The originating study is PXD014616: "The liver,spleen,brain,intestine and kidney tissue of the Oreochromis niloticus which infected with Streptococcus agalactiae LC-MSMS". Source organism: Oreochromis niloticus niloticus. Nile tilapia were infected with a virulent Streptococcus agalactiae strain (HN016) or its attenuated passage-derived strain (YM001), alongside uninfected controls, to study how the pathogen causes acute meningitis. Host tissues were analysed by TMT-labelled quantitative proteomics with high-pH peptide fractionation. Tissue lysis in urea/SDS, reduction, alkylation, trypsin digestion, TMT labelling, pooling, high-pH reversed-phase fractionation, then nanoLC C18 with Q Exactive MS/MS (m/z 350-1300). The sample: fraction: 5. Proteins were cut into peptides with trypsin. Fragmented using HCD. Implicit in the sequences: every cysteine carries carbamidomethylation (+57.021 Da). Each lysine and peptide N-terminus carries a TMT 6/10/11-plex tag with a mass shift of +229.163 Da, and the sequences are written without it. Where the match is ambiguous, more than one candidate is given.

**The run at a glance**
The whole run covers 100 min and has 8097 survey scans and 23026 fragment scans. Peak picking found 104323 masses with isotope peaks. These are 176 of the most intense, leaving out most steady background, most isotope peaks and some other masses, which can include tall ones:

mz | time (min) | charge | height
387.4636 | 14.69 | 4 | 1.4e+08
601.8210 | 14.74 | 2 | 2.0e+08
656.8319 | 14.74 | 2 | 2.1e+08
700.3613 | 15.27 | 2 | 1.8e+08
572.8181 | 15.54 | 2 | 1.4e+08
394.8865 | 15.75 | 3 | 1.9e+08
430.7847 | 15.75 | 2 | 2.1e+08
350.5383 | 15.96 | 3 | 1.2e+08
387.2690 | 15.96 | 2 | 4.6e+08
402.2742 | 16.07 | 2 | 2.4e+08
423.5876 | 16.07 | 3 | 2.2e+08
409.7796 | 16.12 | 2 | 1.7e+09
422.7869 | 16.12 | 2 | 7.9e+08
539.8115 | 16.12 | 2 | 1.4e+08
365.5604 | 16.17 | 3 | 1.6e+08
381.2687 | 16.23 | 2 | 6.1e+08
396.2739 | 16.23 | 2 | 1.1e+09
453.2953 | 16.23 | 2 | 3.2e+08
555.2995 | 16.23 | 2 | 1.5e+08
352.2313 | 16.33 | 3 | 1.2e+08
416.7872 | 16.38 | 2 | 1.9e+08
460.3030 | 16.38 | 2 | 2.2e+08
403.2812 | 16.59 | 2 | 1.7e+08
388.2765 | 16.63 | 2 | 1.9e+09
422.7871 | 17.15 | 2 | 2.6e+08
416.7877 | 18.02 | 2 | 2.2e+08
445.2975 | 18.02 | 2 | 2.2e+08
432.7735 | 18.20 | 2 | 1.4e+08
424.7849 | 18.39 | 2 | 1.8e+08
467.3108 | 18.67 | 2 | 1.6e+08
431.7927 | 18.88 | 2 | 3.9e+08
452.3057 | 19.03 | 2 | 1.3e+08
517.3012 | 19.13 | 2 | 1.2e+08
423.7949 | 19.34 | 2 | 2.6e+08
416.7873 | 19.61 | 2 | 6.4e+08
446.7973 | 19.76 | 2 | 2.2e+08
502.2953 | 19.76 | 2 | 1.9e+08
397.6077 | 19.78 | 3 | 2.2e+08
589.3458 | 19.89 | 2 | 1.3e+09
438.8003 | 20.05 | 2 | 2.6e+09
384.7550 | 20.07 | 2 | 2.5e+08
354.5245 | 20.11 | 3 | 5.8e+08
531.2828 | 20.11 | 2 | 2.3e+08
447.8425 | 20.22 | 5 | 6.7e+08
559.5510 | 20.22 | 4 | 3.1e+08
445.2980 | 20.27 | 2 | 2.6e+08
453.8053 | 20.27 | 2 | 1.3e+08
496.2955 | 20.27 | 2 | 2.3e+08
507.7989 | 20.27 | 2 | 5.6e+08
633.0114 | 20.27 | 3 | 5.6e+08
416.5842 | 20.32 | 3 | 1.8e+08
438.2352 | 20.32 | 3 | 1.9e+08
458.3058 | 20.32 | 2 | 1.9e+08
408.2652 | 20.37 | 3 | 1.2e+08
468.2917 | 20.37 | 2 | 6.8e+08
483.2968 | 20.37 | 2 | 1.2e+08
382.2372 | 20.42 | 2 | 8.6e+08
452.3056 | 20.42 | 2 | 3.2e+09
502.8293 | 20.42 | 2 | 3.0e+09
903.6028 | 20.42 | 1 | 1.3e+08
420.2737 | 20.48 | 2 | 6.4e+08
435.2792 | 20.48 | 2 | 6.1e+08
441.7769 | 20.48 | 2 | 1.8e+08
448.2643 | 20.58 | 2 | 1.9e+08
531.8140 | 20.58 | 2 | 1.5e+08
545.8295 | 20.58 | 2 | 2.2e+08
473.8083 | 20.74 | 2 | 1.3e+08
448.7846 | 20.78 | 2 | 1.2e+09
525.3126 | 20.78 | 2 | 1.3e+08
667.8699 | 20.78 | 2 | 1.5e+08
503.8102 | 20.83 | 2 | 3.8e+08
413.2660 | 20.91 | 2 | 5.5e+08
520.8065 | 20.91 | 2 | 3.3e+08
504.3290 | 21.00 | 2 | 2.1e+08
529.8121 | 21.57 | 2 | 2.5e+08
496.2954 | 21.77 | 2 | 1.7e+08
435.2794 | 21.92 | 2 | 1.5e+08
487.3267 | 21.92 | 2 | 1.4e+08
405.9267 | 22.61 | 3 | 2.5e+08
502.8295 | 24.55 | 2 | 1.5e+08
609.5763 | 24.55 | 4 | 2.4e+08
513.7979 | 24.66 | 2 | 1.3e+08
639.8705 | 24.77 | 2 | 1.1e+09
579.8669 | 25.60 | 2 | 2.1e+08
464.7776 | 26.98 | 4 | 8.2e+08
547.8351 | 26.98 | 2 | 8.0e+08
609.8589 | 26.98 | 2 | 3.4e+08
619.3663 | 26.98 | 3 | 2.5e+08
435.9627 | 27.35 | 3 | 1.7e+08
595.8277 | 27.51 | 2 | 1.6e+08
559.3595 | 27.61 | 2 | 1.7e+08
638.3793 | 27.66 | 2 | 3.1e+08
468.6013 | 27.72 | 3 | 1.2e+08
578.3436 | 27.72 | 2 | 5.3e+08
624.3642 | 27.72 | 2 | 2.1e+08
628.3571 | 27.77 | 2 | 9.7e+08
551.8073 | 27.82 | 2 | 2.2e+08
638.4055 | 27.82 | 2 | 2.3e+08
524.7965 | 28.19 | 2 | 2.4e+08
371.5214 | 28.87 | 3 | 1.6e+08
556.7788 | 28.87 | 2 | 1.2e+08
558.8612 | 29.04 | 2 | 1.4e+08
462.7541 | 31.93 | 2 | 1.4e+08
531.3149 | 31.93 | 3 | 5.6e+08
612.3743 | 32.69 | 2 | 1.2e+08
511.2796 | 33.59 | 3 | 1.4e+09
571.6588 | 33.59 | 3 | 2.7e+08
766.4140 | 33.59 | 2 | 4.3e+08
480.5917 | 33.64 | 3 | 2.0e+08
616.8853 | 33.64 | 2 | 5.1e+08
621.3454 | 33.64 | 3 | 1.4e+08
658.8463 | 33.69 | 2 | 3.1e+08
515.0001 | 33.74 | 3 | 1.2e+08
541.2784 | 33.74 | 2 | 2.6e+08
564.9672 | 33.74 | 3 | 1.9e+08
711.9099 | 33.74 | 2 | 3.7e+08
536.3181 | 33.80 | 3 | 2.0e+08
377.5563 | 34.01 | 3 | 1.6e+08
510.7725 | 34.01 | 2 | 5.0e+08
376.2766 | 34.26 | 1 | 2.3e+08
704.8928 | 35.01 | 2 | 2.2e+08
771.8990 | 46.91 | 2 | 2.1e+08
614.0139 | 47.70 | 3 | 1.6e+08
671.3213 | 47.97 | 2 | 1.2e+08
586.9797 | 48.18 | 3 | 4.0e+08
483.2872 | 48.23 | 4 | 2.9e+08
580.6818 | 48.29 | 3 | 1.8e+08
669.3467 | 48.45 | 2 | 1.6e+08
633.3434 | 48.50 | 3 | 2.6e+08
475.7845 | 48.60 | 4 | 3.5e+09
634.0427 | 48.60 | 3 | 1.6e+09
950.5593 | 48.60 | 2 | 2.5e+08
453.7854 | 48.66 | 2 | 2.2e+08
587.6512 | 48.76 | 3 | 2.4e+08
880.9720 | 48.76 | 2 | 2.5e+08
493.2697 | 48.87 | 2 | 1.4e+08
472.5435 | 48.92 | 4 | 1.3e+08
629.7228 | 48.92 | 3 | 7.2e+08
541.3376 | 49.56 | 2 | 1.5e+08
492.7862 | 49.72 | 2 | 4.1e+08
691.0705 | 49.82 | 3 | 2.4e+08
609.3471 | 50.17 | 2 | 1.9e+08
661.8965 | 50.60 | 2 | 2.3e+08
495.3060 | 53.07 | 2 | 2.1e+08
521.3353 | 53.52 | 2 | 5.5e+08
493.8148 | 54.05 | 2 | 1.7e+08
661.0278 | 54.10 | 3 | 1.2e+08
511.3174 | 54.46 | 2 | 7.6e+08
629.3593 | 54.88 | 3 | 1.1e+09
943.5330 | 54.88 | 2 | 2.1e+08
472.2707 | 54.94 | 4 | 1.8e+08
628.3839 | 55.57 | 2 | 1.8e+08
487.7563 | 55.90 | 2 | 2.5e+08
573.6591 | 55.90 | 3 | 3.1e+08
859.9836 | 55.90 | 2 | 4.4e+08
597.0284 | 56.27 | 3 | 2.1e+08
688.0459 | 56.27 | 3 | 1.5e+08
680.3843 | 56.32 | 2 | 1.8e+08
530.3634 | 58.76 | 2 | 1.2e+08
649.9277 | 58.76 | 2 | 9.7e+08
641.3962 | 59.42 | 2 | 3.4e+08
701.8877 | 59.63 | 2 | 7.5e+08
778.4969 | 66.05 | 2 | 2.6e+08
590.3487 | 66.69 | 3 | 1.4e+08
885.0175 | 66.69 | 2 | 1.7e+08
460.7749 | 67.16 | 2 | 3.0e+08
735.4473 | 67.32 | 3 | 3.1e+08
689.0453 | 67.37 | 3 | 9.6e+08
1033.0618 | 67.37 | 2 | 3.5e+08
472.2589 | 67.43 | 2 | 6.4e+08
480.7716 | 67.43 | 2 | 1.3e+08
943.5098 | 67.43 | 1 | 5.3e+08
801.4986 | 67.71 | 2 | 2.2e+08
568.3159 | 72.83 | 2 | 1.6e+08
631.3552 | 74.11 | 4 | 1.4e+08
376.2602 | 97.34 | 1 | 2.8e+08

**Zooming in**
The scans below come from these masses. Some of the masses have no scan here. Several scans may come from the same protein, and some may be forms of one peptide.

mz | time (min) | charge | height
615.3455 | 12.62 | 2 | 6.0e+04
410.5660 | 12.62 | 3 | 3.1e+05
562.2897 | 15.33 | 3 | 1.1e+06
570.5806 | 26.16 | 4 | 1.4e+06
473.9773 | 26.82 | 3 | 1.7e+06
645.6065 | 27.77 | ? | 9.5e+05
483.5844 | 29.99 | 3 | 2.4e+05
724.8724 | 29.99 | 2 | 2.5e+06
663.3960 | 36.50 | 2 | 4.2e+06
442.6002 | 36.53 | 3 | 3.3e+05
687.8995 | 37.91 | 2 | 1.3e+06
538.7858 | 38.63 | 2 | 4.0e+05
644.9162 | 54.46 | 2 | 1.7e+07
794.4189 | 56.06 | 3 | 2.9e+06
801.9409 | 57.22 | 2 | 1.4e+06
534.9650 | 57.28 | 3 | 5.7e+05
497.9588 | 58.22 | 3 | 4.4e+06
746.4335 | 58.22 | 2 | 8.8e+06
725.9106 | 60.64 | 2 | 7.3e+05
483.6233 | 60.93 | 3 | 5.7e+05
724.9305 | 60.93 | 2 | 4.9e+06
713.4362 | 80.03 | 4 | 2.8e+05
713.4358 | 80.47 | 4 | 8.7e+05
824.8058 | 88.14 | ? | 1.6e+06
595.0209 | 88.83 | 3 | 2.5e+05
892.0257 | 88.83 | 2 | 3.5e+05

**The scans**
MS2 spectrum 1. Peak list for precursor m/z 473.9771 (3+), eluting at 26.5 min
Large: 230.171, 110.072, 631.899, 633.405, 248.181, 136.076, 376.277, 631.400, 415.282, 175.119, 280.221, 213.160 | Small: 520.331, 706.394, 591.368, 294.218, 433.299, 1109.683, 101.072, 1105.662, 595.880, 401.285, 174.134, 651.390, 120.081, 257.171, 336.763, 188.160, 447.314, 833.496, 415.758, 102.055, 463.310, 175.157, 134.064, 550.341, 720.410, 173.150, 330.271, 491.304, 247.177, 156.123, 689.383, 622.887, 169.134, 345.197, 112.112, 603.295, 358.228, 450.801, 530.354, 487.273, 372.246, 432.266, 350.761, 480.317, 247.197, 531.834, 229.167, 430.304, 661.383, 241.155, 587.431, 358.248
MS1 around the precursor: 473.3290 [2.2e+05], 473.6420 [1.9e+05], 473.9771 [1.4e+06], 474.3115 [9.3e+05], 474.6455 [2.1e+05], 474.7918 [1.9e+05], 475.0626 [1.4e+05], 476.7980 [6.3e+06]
Suggested sequence: KLEASGK
How sure: 0.99
Other contenders: none
Assignments: 102.055 -> immonium E, 230.171 -> whole tag, 294.218 -> b1++, 350.761 -> b2++, 376.277 -> y1, 415.282 -> b3++, 433.299 -> y2, 450.801 -> b4++, 520.331 -> y3, 587.431 -> b1, 591.368 -> y4, 720.410 -> y5, 833.496 -> y6

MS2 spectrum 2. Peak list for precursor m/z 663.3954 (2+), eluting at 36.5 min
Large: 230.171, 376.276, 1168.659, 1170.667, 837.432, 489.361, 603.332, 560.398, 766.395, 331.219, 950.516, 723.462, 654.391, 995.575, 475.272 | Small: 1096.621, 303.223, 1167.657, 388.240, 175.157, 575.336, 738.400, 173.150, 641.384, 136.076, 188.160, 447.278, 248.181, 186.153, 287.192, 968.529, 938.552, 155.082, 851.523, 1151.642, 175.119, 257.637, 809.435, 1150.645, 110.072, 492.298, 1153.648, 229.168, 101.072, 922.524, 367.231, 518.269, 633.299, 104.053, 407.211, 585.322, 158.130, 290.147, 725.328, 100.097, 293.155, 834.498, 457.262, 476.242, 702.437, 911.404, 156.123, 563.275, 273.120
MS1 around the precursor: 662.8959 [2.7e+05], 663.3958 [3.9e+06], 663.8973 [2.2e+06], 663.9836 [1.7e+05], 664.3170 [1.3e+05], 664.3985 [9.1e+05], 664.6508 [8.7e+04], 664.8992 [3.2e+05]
Suggested sequence: TGSQYAIK
How sure: 0.99
Other contenders: none
Assignments: 101.072 -> immonium Q, 136.076 -> immonium Y, 230.171 -> whole tag, 273.120 -> int GSQ, 303.223 -> a1, 331.219 -> b1, 376.276 -> y1, 388.240 -> b2, 447.278 -> a3, 457.262 -> b3-H2O, 475.272 -> b3, 489.361 -> y2, 560.398 -> y3, 575.336 -> a4, 585.322 -> b4-H2O, 603.332 -> b4, 654.391 -> p-H2O++, 723.462 -> y4, 738.400 -> a5, 766.395 -> b5, 809.435 -> a6, 834.498 -> y5-NH3, 837.432 -> b6, 851.523 -> y5, 922.524 -> a7, 938.552 -> y6, 950.516 -> b7, 995.575 -> y7

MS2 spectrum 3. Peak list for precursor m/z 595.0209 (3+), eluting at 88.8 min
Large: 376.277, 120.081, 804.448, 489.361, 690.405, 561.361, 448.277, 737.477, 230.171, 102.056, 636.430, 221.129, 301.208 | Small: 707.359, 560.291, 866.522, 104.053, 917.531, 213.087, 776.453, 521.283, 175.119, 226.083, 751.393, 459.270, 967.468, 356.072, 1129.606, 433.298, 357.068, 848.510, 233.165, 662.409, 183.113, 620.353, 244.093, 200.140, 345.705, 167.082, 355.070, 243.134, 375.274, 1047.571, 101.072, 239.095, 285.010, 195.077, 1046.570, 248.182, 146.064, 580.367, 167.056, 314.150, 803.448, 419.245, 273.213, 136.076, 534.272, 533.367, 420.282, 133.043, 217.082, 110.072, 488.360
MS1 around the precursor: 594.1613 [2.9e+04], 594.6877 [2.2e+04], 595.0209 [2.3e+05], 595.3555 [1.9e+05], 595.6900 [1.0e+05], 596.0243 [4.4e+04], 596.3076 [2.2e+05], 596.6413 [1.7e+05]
Suggested sequence: AFLENIETFIK
How sure: 0.99
Other contenders: none
Assignments: 102.056 -> immonium E, 120.081 -> immonium F, 226.083 -> int EN-H2O, 230.171 -> whole tag, 243.134 -> int LE, 244.093 -> int EN, 273.213 -> a1, 301.208 -> b1, 376.277 -> y1, 420.282 -> a2, 448.277 -> b2, 489.361 -> y2, 533.367 -> a3, 561.361 -> b3, 636.430 -> y3, 662.409 -> a4, 690.405 -> b4, 737.477 -> y4, 776.453 -> a5, 804.448 -> b5, 848.510 -> y5-H2O, 866.522 -> y5, 917.531 -> b6, 1046.570 -> b7, 1047.571 -> b7 isotope, 1129.606 -> b8-H2O

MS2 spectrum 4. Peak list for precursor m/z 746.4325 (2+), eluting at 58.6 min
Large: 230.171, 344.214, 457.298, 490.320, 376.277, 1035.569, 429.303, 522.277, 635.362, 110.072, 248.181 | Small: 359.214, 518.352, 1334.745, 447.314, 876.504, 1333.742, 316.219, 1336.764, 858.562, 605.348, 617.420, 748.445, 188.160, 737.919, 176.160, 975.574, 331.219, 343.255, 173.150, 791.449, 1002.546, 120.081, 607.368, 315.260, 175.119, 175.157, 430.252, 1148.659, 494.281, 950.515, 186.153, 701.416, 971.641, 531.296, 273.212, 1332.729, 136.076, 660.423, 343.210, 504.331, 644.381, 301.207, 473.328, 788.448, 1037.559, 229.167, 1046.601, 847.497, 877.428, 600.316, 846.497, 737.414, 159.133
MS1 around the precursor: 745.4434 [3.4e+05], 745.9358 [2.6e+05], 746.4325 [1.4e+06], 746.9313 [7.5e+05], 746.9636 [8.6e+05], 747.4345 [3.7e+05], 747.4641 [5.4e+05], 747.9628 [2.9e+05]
Suggested sequence: NLPFSVDNK
How sure: 0.99
Other contenders: none
Assignments: 120.081 -> immonium F, 230.171 -> whole tag, 316.219 -> a1, 344.214 -> b1, 376.277 -> y1, 429.303 -> a2, 457.298 -> b2, 490.320 -> y2, 605.348 -> y3, 701.416 -> b4, 737.919 -> p-NH3++, 788.448 -> b5, 791.449 -> y5, 1002.546 -> b7, 1035.569 -> y7, 1148.659 -> y8
Further peaks fit a co-eluting peptide: EYIIQVAAK/2 at m/z 746.96, with 447.314 -> y2, 518.352 -> y3, 522.277 -> b2, 617.420 -> y4, 635.362 -> b3, 748.445 -> b4, 858.562 -> y6, 876.504 -> b5, 971.641 -> y7, 975.574 -> b6

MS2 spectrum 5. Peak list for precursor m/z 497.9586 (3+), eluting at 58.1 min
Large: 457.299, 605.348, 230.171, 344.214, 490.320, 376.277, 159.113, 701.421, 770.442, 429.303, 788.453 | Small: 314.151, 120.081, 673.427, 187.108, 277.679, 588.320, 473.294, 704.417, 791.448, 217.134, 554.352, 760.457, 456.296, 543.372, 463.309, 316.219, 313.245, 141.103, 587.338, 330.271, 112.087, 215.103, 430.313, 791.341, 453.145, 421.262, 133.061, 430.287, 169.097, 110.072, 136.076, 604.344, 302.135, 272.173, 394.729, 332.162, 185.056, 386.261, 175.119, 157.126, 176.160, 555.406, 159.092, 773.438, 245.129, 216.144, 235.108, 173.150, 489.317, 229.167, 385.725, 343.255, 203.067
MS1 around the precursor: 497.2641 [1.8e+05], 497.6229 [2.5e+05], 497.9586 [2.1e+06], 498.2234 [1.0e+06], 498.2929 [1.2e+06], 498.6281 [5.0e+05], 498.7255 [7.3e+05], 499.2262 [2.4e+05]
The same neutral mass as scan 4, at another charge. The peaks in common include scan 4's b1, b2, b4, b5, y1, y2, y3 and y5.
Suggested sequence: NLPFSVDNK
How sure: 0.99
Other contenders: none
Assignments: 120.081 -> immonium F, 159.113 -> int SV-CO, 169.097 -> int SV-H2O, 187.108 -> int SV, 215.103 -> int VD, 217.134 -> int PF-CO, 230.171 -> whole tag, 235.108 -> int FS, 245.129 -> int PF, 302.135 -> int SVD, 314.151 -> int PFS-H2O, 316.219 -> a1, 332.162 -> int PFS, 344.214 -> b1, 376.277 -> y1, 429.303 -> a2, 457.299 -> b2, 473.294 -> y2-NH3, 490.320 -> y2, 554.352 -> b3, 587.338 -> y3-H2O, 588.320 -> y3-NH3, 605.348 -> y3, 673.427 -> a4, 701.421 -> b4, 704.417 -> y4, 760.457 -> a5, 770.442 -> b5-H2O, 773.438 -> y5-H2O, 788.453 -> b5, 791.448 -> y5

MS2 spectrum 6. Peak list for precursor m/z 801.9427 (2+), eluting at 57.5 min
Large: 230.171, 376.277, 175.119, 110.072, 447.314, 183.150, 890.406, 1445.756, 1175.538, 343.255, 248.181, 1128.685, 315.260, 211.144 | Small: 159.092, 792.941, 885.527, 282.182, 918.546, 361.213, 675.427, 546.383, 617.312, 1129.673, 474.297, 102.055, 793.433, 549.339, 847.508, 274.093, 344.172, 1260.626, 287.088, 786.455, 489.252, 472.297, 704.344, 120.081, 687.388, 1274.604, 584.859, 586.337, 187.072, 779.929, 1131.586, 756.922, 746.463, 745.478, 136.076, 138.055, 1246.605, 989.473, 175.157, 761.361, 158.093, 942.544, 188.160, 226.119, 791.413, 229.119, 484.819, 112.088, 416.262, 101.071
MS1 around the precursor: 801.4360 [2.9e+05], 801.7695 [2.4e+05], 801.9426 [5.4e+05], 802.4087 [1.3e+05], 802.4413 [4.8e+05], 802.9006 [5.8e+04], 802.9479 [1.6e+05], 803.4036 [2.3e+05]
Suggested sequence: LENTVVGQTAWR
How sure: 0.99
Other contenders: none
Assignments: 101.071 -> immonium Q, 102.055 -> immonium E, 112.088 -> immonium R-NH3, 158.093 -> y1-NH3, 159.092 -> immonium W, 175.119 -> y1, 230.171 -> whole tag, 315.260 -> a1, 343.255 -> b1, 344.172 -> y2-NH3, 472.297 -> b2, 586.337 -> b3, 687.388 -> b4, 786.455 -> b5, 792.941 -> p-H2O++, 793.433 -> p-NH3++, 885.527 -> b6, 942.544 -> b7, 1131.586 -> y10, 1260.626 -> y11

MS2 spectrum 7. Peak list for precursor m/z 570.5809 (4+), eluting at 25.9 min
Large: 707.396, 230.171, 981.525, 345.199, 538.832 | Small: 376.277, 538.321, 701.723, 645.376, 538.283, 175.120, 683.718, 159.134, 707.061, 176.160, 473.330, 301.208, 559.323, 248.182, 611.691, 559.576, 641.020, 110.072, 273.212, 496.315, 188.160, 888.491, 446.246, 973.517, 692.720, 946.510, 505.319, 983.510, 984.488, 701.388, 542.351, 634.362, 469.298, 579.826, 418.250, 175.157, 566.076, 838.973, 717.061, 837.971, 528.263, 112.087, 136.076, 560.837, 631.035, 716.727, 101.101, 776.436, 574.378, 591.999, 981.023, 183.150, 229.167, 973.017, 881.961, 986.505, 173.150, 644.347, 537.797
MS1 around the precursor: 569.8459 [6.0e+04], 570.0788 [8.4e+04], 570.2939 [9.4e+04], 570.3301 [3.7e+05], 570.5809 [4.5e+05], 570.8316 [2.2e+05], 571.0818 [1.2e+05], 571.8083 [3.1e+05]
Suggested sequence: DTPKEEEKEEK selected as M+1
How sure: 0.99
Other contenders: none
Assignments: 230.171 -> whole tag, 345.199 -> b1, 376.277 -> y1, 418.250 -> a2, 446.246 -> b2, 496.315 -> y4++, 505.319 -> y2, 560.837 -> y5++, 566.076 -> p-NH3++++, 579.826 -> b6++, 591.999 -> b9+++, 611.691 -> y9+++, 634.362 -> y3, 644.347 -> b7++, 645.376 -> y10+++

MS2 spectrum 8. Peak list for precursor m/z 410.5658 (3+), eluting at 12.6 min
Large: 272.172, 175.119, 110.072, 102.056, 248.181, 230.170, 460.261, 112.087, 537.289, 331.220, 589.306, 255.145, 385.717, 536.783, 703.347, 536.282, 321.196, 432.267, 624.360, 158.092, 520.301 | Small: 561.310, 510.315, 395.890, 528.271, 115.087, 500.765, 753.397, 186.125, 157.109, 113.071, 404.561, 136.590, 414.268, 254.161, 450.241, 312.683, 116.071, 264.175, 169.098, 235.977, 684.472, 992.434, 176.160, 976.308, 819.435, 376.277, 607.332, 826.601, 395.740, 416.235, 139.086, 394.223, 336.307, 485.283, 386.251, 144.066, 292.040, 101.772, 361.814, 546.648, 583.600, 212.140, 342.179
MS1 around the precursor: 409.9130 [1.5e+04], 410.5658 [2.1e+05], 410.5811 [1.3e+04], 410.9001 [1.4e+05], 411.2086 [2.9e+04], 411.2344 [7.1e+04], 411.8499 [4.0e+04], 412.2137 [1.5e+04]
Suggested sequence: TEENVRPR
How sure: 0.99
Other contenders: none
Assignments: 102.056 -> immonium E, 112.087 -> immonium R-NH3, 136.590 -> y2++, 157.109 -> y1-H2O, 158.092 -> y1-NH3, 175.119 -> y1, 230.170 -> whole tag, 254.161 -> y2-H2O, 255.145 -> y2-NH3, 264.175 -> y4++, 272.172 -> y2, 312.683 -> y5-NH3++, 321.196 -> y5++, 331.220 -> b1, 385.717 -> y6++, 404.561 -> p-H2O+++, 432.267 -> a2, 450.241 -> y7++, 460.261 -> b2, 510.315 -> y4-NH3, 561.310 -> a3, 589.306 -> b3, 624.360 -> y5-NH3, 703.347 -> b4, 753.397 -> y6-NH3

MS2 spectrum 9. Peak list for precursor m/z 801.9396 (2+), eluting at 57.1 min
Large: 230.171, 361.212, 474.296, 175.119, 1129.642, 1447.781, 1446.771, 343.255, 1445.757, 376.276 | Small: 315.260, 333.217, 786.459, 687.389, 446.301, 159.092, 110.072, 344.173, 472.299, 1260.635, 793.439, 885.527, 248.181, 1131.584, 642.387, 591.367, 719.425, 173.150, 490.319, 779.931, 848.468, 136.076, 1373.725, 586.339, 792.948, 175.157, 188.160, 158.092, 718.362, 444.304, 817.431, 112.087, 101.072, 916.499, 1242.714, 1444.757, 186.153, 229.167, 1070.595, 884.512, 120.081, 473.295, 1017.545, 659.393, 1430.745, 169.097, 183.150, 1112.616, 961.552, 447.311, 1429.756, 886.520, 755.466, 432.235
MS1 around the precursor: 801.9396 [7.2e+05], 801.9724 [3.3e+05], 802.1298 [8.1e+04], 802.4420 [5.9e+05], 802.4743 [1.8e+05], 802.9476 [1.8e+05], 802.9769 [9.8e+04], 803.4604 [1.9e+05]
Same precursor as scan 6 and at about the same time. Shared peaks include that scan's b2, b3, b4, b5, b6, y1, y10 and y11.
Suggested sequence: LENTVVGQTAWR
How sure: 0.90
Other contenders: none
Assignments: 101.072 -> immonium Q, 112.087 -> immonium R-NH3, 158.092 -> y1-NH3, 159.092 -> immonium W, 175.119 -> y1, 230.171 -> whole tag, 315.260 -> a1, 343.255 -> b1, 344.173 -> y2-NH3, 432.235 -> y3, 444.304 -> a2, 472.299 -> b2, 586.339 -> b3, 659.393 -> a4, 687.389 -> b4, 718.362 -> y6, 786.459 -> b5, 792.948 -> p-H2O++, 793.439 -> p-NH3++, 817.431 -> y7, 885.527 -> b6, 916.499 -> y8, 1017.545 -> y9, 1070.595 -> b8, 1131.584 -> y10, 1260.635 -> y11

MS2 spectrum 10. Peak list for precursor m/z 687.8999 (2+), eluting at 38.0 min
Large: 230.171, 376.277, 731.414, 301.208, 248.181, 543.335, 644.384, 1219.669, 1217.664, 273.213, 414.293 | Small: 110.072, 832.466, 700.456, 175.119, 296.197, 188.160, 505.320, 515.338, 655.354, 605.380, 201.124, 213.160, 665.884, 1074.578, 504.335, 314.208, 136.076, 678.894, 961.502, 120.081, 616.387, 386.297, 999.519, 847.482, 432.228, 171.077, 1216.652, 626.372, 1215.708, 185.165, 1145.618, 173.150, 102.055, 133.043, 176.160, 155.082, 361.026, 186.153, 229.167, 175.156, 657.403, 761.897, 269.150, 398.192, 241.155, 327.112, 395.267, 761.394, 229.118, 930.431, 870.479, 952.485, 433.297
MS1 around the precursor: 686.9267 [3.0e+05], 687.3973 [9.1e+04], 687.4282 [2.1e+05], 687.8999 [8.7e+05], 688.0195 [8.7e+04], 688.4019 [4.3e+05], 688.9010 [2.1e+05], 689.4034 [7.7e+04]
Suggested sequence: ALETPEEK
How sure: 0.99
Other contenders: none
Assignments: 102.055 -> immonium E, 230.171 -> whole tag, 273.213 -> a1, 301.208 -> b1, 376.277 -> y1, 386.297 -> a2, 414.293 -> b2, 505.320 -> y2, 515.338 -> a3, 543.335 -> b3, 616.387 -> a4, 626.372 -> b4-H2O, 644.384 -> b4, 678.894 -> p-H2O++, 731.414 -> y4, 832.466 -> y5, 870.479 -> b6, 961.502 -> y6, 999.519 -> b7

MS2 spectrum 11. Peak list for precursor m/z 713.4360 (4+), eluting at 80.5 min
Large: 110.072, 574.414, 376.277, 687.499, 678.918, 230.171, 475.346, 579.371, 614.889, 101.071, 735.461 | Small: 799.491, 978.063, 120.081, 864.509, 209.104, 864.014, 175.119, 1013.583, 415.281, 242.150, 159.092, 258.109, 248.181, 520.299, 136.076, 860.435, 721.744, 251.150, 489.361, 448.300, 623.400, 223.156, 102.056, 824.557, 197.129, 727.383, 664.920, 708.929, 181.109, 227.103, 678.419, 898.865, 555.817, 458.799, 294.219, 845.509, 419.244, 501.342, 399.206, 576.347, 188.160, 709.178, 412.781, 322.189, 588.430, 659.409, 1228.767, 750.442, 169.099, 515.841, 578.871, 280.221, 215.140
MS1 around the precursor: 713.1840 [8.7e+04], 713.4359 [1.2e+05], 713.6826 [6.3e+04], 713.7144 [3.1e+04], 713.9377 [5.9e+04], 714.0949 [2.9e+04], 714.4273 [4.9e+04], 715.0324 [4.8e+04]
Suggested sequence: KLESLQAQLQELDAHIVVK selected as M+1
How sure: 0.99
Other contenders: none
Assignments: 101.071 -> immonium Q, 102.056 -> immonium E, 110.072 -> immonium H, 181.109 -> int AH-CO, 209.104 -> int AH, 223.156 -> int HI-CO, 230.171 -> whole tag, 242.150 -> int LQ, 251.150 -> int HI, 258.109 -> int QE, 294.219 -> b1++, 322.189 -> int AHI, 376.277 -> y1, 412.781 -> y5++, 415.281 -> b3++, 448.300 -> y6++, 458.799 -> b4++, 475.346 -> y2, 574.414 -> y3, 579.371 -> b6++, 614.889 -> b7++, 678.918 -> b8++, 687.499 -> y4, 708.929 -> p-NH3++++, 709.178 -> p-NH3++++ isotope, 721.744 -> b15+++, 735.461 -> b9++, 799.491 -> b10++, 824.557 -> y5, 864.014 -> b11++, 864.509 -> b11++ isotope, 978.063 -> b13++, 1013.583 -> b14++, 1228.767 -> b7

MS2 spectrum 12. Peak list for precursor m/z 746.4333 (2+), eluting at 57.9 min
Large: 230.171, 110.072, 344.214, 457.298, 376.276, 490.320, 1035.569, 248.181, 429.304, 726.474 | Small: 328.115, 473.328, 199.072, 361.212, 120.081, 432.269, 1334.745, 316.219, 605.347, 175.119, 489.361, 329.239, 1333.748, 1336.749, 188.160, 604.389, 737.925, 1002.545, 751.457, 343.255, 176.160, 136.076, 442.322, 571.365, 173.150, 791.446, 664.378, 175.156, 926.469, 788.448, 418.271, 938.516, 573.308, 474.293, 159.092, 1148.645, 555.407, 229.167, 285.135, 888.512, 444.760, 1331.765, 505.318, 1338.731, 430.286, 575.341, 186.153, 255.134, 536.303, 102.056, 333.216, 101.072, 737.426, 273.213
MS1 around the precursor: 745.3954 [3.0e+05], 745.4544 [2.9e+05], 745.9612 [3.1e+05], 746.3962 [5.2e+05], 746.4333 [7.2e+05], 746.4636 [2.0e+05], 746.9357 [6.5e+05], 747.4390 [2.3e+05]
The same precursor as scan 4. Recurring here: that scan's b5, b7, y1, y2, y3, y5, y7 and y8.
Suggested sequence: NLPFSVDNK
How sure: 0.99
Other contenders: none
Assignments: 120.081 -> immonium F, 230.171 -> whole tag, 316.219 -> a1, 344.214 -> b1, 376.276 -> y1, 429.304 -> a2, 457.298 -> b2, 490.320 -> y2, 605.347 -> y3, 737.426 -> p-H2O++, 737.925 -> p-NH3++, 788.448 -> b5, 791.446 -> y5, 938.516 -> y6, 1002.545 -> b7, 1035.569 -> y7, 1148.645 -> y8

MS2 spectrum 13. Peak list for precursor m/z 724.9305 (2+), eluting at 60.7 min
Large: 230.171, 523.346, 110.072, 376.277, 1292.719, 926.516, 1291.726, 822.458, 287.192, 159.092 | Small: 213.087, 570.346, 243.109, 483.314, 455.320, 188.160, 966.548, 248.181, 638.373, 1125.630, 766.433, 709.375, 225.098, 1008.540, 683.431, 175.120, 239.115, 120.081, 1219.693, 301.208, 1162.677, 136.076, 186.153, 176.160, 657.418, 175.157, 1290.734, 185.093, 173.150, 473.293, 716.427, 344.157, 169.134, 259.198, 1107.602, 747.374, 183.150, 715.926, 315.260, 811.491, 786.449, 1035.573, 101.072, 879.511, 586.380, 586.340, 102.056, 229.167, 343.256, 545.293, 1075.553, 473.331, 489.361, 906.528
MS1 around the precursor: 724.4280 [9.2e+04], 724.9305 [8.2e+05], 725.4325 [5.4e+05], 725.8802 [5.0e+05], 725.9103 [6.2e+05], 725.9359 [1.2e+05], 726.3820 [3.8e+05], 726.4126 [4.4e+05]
Suggested sequence: GPVSLQDFK
How sure: 0.99
Other contenders: none
Assignments: 101.072 -> immonium Q, 120.081 -> immonium F, 230.171 -> whole tag, 259.198 -> a1, 287.192 -> b1, 376.277 -> y1, 455.320 -> a3, 483.314 -> b3, 523.346 -> y2, 570.346 -> b4, 638.373 -> y3, 683.431 -> b5, 715.926 -> p-H2O++, 716.427 -> p-H2O++ isotope, 766.433 -> y4, 811.491 -> b6, 879.511 -> y5, 926.516 -> b7, 966.548 -> y6, 1162.677 -> y8
Further peaks fit a co-eluting peptide: WEMASQLK/2 at m/z 725.91, with 489.361 -> y2, 545.293 -> b2, 747.374 -> b4, 906.528 -> y6, 1035.573 -> y7, 1075.553 -> b7

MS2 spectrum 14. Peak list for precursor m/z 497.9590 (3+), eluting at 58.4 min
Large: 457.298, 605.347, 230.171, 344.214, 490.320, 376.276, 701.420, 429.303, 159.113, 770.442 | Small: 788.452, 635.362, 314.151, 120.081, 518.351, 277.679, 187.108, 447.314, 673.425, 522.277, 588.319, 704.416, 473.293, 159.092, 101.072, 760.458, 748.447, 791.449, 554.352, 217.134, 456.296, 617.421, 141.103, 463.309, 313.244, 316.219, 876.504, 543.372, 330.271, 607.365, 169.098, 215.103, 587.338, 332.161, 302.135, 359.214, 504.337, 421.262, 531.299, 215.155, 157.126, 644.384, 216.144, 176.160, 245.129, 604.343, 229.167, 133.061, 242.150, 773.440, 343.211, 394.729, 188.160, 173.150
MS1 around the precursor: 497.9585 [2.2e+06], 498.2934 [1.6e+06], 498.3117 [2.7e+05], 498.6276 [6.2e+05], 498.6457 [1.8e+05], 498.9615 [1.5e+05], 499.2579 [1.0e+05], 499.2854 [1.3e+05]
Same precursor as scan 5 and at about the same time. Shared peaks include that scan's b3, b4, b5, y1, y2, y3, y4 and y5.
Suggested sequence: NLPFSVDNK
How sure: 0.99
Other contenders: none
Assignments: 120.081 -> immonium F, 159.113 -> int SV-CO, 169.098 -> int SV-H2O, 187.108 -> int SV, 215.103 -> int VD, 217.134 -> int PF-CO, 230.171 -> whole tag, 245.129 -> int PF, 302.135 -> int SVD, 314.151 -> int PFS-H2O, 316.219 -> a1, 332.161 -> int PFS, 344.214 -> b1, 376.276 -> y1, 429.303 -> a2, 457.298 -> b2, 473.293 -> y2-NH3, 490.320 -> y2, 554.352 -> b3, 587.338 -> y3-H2O, 588.319 -> y3-NH3, 605.347 -> y3, 673.425 -> a4, 701.420 -> b4, 704.416 -> y4, 760.458 -> a5, 770.442 -> b5-H2O, 773.440 -> y5-H2O, 788.452 -> b5, 791.449 -> y5

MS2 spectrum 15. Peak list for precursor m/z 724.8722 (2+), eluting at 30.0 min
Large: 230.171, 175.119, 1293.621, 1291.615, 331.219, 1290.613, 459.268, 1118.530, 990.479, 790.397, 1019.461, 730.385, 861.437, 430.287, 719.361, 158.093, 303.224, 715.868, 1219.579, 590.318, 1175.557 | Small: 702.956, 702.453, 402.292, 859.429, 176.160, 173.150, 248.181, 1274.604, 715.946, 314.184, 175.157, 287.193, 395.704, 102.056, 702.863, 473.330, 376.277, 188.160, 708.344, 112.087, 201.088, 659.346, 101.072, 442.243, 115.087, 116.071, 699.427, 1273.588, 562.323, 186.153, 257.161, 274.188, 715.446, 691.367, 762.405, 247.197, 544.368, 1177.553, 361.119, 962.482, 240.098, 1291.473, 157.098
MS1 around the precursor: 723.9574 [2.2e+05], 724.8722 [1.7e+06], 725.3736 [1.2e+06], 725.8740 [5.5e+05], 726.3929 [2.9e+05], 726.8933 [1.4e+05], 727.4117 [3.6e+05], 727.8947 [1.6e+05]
Suggested sequence: TVCEAAEQGVR
How sure: 0.99
Other contenders: none
Assignments: 101.072 -> immonium Q, 102.056 -> immonium E, 112.087 -> immonium R-NH3, 157.098 -> int GV, 158.093 -> y1-NH3, 175.119 -> y1, 201.088 -> int EA, 230.171 -> whole tag, 257.161 -> y2-NH3, 274.188 -> y2, 303.224 -> a1, 314.184 -> y3-NH3, 331.219 -> b1, 361.119 -> int CEA, 402.292 -> a2, 430.287 -> b2, 442.243 -> y4-NH3, 459.268 -> y4, 562.323 -> a3, 590.318 -> b3, 659.346 -> y6, 691.367 -> a4, 715.868 -> p-H2O++, 719.361 -> b4, 730.385 -> y7, 762.405 -> a5, 790.397 -> b5, 859.429 -> y8, 861.437 -> b6, 962.482 -> a7, 990.479 -> b7, 1019.461 -> y9, 1118.530 -> b8, 1175.557 -> b9

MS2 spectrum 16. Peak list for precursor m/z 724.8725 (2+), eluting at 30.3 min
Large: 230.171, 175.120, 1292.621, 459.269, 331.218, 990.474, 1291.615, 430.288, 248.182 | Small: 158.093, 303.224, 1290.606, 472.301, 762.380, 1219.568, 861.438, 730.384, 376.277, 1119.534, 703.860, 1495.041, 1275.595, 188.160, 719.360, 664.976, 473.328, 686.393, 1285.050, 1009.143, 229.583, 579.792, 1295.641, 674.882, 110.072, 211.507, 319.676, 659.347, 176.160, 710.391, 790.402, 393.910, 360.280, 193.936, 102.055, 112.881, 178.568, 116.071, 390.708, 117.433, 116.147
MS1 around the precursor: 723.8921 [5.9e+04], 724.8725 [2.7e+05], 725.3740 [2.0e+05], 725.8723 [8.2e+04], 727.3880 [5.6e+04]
Same precursor as scan 15 and at about the same time. The peaks in common include scan 15's b4, b5, b6, b7, y1, y4, y6 and y7.
Suggested sequence: TVCEAAEQGVR
How sure: 0.99
Other contenders: none
Assignments: 102.055 -> immonium E, 158.093 -> y1-NH3, 175.120 -> y1, 230.171 -> whole tag, 303.224 -> a1, 331.218 -> b1, 430.288 -> b2, 459.269 -> y4, 659.347 -> y6, 719.360 -> b4, 730.384 -> y7, 790.402 -> b5, 861.438 -> b6, 990.474 -> b7

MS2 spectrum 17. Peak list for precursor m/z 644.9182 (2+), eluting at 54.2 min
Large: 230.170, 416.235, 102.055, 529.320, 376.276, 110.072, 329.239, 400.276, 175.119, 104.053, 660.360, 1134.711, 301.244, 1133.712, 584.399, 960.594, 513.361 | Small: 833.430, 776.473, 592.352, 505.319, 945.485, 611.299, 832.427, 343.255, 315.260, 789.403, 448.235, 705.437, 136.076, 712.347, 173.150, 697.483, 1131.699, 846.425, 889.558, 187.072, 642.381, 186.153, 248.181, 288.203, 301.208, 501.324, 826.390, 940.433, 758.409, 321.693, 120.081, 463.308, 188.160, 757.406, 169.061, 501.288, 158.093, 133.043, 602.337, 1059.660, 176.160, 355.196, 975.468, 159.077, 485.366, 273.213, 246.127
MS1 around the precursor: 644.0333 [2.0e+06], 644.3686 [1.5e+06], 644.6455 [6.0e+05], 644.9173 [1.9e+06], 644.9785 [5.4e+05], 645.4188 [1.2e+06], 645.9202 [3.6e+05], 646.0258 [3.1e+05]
Suggested sequence: VAIAEISK
How sure: 0.60
Other contenders: VAIAIESK, probability 0.25
Assignments for the leading candidate: 102.055 -> immonium E, 230.170 -> whole tag, 301.244 -> a1, 329.239 -> b1, 376.276 -> y1, 400.276 -> b2, 463.308 -> y2, 485.366 -> a3, 513.361 -> b3, 584.399 -> b4, 705.437 -> y4, 776.473 -> y5, 889.558 -> y6, 960.594 -> y7
Further peaks fit a co-eluting peptide: AAETTEILLDHEK/3 at m/z 643.36, with 501.288 -> b3, 505.319 -> y2, 602.337 -> b4, 642.381 -> y3, 757.406 -> y4, 832.427 -> b6

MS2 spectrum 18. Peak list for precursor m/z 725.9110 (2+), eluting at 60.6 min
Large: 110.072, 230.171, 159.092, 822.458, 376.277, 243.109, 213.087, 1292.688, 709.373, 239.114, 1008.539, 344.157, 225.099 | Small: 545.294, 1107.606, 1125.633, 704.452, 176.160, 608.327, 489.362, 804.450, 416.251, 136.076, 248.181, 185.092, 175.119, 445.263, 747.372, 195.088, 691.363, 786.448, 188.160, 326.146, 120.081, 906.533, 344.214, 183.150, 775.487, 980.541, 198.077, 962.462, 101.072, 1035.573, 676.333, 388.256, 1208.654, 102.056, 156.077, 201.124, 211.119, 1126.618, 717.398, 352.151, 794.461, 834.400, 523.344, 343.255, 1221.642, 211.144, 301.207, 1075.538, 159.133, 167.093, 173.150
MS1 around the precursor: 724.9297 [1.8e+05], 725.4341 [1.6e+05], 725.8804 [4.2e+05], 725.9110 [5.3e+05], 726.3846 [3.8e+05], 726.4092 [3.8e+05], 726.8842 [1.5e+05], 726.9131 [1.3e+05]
Suggested sequence: WEMASQLK
How sure: 0.99
Other contenders: none
Assignments: 101.072 -> immonium Q, 102.056 -> immonium E, 159.092 -> immonium W, 230.171 -> whole tag, 344.214 -> y4-NH3++, 376.277 -> y1, 388.256 -> a1, 416.251 -> b1, 489.362 -> y2, 545.294 -> b2, 676.333 -> b3, 704.452 -> y4, 717.398 -> p-NH3++, 747.372 -> b4, 775.487 -> y5, 834.400 -> b5, 906.533 -> y6, 962.462 -> b6, 1035.573 -> y7, 1075.538 -> b7

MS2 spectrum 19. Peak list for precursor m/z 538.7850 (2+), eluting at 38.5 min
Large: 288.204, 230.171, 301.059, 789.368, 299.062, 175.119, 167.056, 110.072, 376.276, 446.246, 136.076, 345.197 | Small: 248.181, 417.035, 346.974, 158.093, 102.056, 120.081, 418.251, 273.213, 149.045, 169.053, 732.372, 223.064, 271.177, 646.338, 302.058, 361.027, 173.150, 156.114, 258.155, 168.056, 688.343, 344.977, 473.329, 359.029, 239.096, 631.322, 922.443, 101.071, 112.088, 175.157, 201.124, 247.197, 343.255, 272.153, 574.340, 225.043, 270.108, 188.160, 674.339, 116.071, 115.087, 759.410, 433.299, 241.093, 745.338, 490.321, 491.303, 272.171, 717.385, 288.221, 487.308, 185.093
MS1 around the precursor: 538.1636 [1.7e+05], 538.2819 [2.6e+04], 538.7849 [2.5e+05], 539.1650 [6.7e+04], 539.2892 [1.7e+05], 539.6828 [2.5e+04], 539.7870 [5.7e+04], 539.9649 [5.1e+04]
Suggested sequence: DTPMDLR
How sure: 0.50
Other contenders: none
Assignments: 112.088 -> immonium R-NH3, 158.093 -> y1-NH3, 175.119 -> y1, 230.171 -> whole tag, 271.177 -> y2-NH3, 288.204 -> y2, 345.197 -> b1, 418.251 -> a2, 446.246 -> b2, 631.322 -> y5, 674.339 -> b4, 732.372 -> y6, 789.368 -> b5

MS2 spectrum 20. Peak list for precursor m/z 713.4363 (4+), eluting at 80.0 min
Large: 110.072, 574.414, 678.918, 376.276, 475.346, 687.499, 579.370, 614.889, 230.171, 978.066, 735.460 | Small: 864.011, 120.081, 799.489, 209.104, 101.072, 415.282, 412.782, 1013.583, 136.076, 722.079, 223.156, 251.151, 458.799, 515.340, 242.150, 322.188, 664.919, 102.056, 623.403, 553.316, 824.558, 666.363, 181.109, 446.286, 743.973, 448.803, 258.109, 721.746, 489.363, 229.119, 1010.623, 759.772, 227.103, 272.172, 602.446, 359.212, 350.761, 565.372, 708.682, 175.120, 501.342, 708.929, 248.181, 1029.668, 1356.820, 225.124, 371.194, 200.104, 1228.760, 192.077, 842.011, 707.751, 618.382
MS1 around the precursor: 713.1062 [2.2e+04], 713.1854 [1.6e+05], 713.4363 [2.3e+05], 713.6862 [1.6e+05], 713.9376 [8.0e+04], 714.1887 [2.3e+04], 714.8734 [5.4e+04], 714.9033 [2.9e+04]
Suggested sequence: KLESLQAQLQELDAHIVVK selected as M+1
How sure: 0.99
Other contenders: none
Assignments: 101.072 -> immonium Q, 102.056 -> immonium E, 110.072 -> immonium H, 181.109 -> int AH-CO, 200.104 -> int QA, 209.104 -> int AH, 223.156 -> int HI-CO, 229.119 -> int LD, 230.171 -> whole tag, 242.150 -> int LQ, 251.151 -> int HI, 258.109 -> int QE, 322.188 -> int AHI, 350.761 -> b2++, 371.194 -> int LQE, 376.276 -> y1, 412.782 -> y5++, 415.282 -> b3++, 458.799 -> b4++, 475.346 -> y2, 515.340 -> b5++, 574.414 -> y3, 579.370 -> b6++, 614.889 -> b7++, 678.918 -> b8++, 687.499 -> y4, 708.682 -> p-H2O++++, 708.929 -> p-NH3++++, 721.746 -> b15+++, 722.079 -> b15+++ isotope, 735.460 -> b9++, 799.489 -> b10++, 824.558 -> y5, 864.011 -> b11++, 978.066 -> b13++, 1010.623 -> y7, 1013.583 -> b14++, 1029.668 -> b5, 1228.760 -> b7, 1356.820 -> b8

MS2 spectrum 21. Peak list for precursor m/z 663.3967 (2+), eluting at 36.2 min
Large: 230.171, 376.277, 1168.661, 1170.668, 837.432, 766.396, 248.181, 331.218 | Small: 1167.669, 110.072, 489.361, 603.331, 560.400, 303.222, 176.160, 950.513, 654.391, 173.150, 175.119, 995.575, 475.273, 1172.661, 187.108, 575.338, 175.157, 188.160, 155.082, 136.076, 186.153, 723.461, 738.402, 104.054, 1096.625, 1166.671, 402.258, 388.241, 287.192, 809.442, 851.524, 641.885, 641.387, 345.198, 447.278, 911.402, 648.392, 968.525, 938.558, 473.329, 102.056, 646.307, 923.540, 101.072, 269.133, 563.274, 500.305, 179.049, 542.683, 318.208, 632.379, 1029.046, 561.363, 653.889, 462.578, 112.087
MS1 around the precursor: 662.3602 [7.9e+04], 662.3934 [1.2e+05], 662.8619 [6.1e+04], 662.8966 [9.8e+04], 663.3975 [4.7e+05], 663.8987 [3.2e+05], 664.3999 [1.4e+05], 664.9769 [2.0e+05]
The same precursor as scan 2 and at about the same time. Shared peaks include that scan's b7, y1, y2, y3, y4, y5, y6 and y7.
Suggested sequence: TGSQYAIK
How sure: 0.99
Other contenders: none
Assignments: 101.072 -> immonium Q, 136.076 -> immonium Y, 230.171 -> whole tag, 303.222 -> a1, 331.218 -> b1, 376.277 -> y1, 388.241 -> b2, 447.278 -> a3, 475.273 -> b3, 489.361 -> y2, 560.400 -> y3, 575.338 -> a4, 603.331 -> b4, 654.391 -> p-H2O++, 723.461 -> y4, 738.402 -> a5, 766.396 -> b5, 809.442 -> a6, 837.432 -> b6, 851.524 -> y5, 938.558 -> y6, 950.513 -> b7, 995.575 -> y7

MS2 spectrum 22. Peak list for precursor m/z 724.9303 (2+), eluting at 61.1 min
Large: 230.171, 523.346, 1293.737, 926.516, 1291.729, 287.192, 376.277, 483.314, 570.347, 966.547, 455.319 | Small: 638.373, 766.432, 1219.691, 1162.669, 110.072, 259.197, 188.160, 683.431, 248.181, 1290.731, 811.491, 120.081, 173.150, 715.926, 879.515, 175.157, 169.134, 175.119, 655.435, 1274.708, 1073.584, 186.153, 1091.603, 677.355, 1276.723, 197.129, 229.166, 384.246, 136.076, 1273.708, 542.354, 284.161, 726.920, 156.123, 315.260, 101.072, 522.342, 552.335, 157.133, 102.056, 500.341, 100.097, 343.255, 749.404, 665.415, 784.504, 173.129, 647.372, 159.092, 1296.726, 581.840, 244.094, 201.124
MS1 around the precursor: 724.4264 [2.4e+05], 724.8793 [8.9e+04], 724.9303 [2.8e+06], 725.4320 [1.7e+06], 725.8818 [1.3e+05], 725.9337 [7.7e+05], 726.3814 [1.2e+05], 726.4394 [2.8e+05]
The same precursor as scan 13 and at about the same time. Recurring here: that scan's b7, y1, y2, y3, y4, y5, y6 and y8.
Suggested sequence: GPVSLQDFK
How sure: 0.99
Other contenders: none
Assignments: 101.072 -> immonium Q, 120.081 -> immonium F, 169.134 -> int PV-CO, 173.129 -> int SL-CO, 197.129 -> int PV, 201.124 -> int SL, 230.171 -> whole tag, 244.094 -> int QD, 259.197 -> a1, 284.161 -> int PVS, 287.192 -> b1, 376.277 -> y1, 384.246 -> b2, 455.319 -> a3, 483.314 -> b3, 523.346 -> y2, 542.354 -> a4, 552.335 -> b4-H2O, 570.347 -> b4, 581.840 -> y8++, 638.373 -> y3, 655.435 -> a5, 665.415 -> b5-H2O, 683.431 -> b5, 715.926 -> p-H2O++, 749.404 -> y4-NH3, 766.432 -> y4, 811.491 -> b6, 879.515 -> y5, 926.516 -> b7, 966.547 -> y6, 1073.584 -> b8, 1162.669 -> y8

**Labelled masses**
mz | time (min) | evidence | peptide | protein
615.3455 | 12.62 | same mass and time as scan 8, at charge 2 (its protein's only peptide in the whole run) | TEENVRPR | Coiled-coil-helix-coiled-coil-helix domain containing 6a (A0A669E5Z5) (rests on one peptide)
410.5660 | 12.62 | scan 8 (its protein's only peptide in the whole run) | TEENVRPR | Coiled-coil-helix-coiled-coil-helix domain containing 6a (A0A669E5Z5) (rests on one peptide)
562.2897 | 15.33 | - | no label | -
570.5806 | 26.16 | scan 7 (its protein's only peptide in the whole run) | DTPKEEEKEEK selected as M+1 | nefh (rests on one peptide)
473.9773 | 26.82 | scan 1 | KLEASGK | CACTIN
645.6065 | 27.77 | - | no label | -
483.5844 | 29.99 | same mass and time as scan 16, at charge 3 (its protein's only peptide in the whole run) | TVCEAAEQGVR | PLIN2 (rests on one peptide)
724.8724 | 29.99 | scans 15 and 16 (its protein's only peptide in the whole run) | TVCEAAEQGVR | PLIN2 (rests on one peptide)
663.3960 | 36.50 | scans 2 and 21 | TGSQYAIK | PKN1
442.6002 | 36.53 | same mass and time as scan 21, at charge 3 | TGSQYAIK | PKN1
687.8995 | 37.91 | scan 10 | ALETPEEK | CACTIN
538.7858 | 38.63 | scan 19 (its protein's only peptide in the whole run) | DTPMDLR (only a guess) | WDR55, if the peptide is right (rests on one peptide)
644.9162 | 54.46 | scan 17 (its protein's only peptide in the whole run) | VAIAEISK (uncertain) | CDON, if the peptide is right (rests on one peptide)
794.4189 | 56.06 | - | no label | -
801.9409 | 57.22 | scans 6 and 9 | LENTVVGQTAWR | PKN1
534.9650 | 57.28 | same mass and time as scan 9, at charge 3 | LENTVVGQTAWR | PKN1
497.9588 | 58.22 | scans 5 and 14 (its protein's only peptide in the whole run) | NLPFSVDNK | COX7C (rests on one peptide)
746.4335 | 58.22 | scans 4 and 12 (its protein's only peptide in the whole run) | NLPFSVDNK | COX7C (rests on one peptide)
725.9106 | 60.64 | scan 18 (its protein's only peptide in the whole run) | WEMASQLK | nefh (rests on one peptide)
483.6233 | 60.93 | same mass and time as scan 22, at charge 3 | GPVSLQDFK | PKN1
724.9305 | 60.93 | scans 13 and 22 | GPVSLQDFK | PKN1
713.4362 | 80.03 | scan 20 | KLESLQAQLQELDAHIVVK selected as M+1 | PKN1
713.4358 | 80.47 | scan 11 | KLESLQAQLQELDAHIVVK selected as M+1 | PKN1
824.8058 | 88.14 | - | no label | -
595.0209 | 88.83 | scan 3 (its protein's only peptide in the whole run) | AFLENIETFIK | ELP1 (rests on one peptide)
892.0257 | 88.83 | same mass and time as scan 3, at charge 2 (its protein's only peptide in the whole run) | AFLENIETFIK | ELP1 (rests on one peptide)

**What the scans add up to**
- Scans 1 and 10: 2 peptides of Splicing factor Cactin (CACTIN, I3JVH4). These scans cover residues 248-255 and 468-474 of its 875 residues.
- Scans 2, 6, 9, 11, 13, 20, 21 and 22: 4 peptides of protein kinase C (PKN1, I3JMW7). These scans cover residues 104-122, 412-423, 622-630 and 651-658 of its 956 residues.
- Scans 7 and 18: 2 peptides of IF rod domain-containing protein (nefh, I3K7T8). These scans cover residues 332-339 and 588-598 of its 799 residues.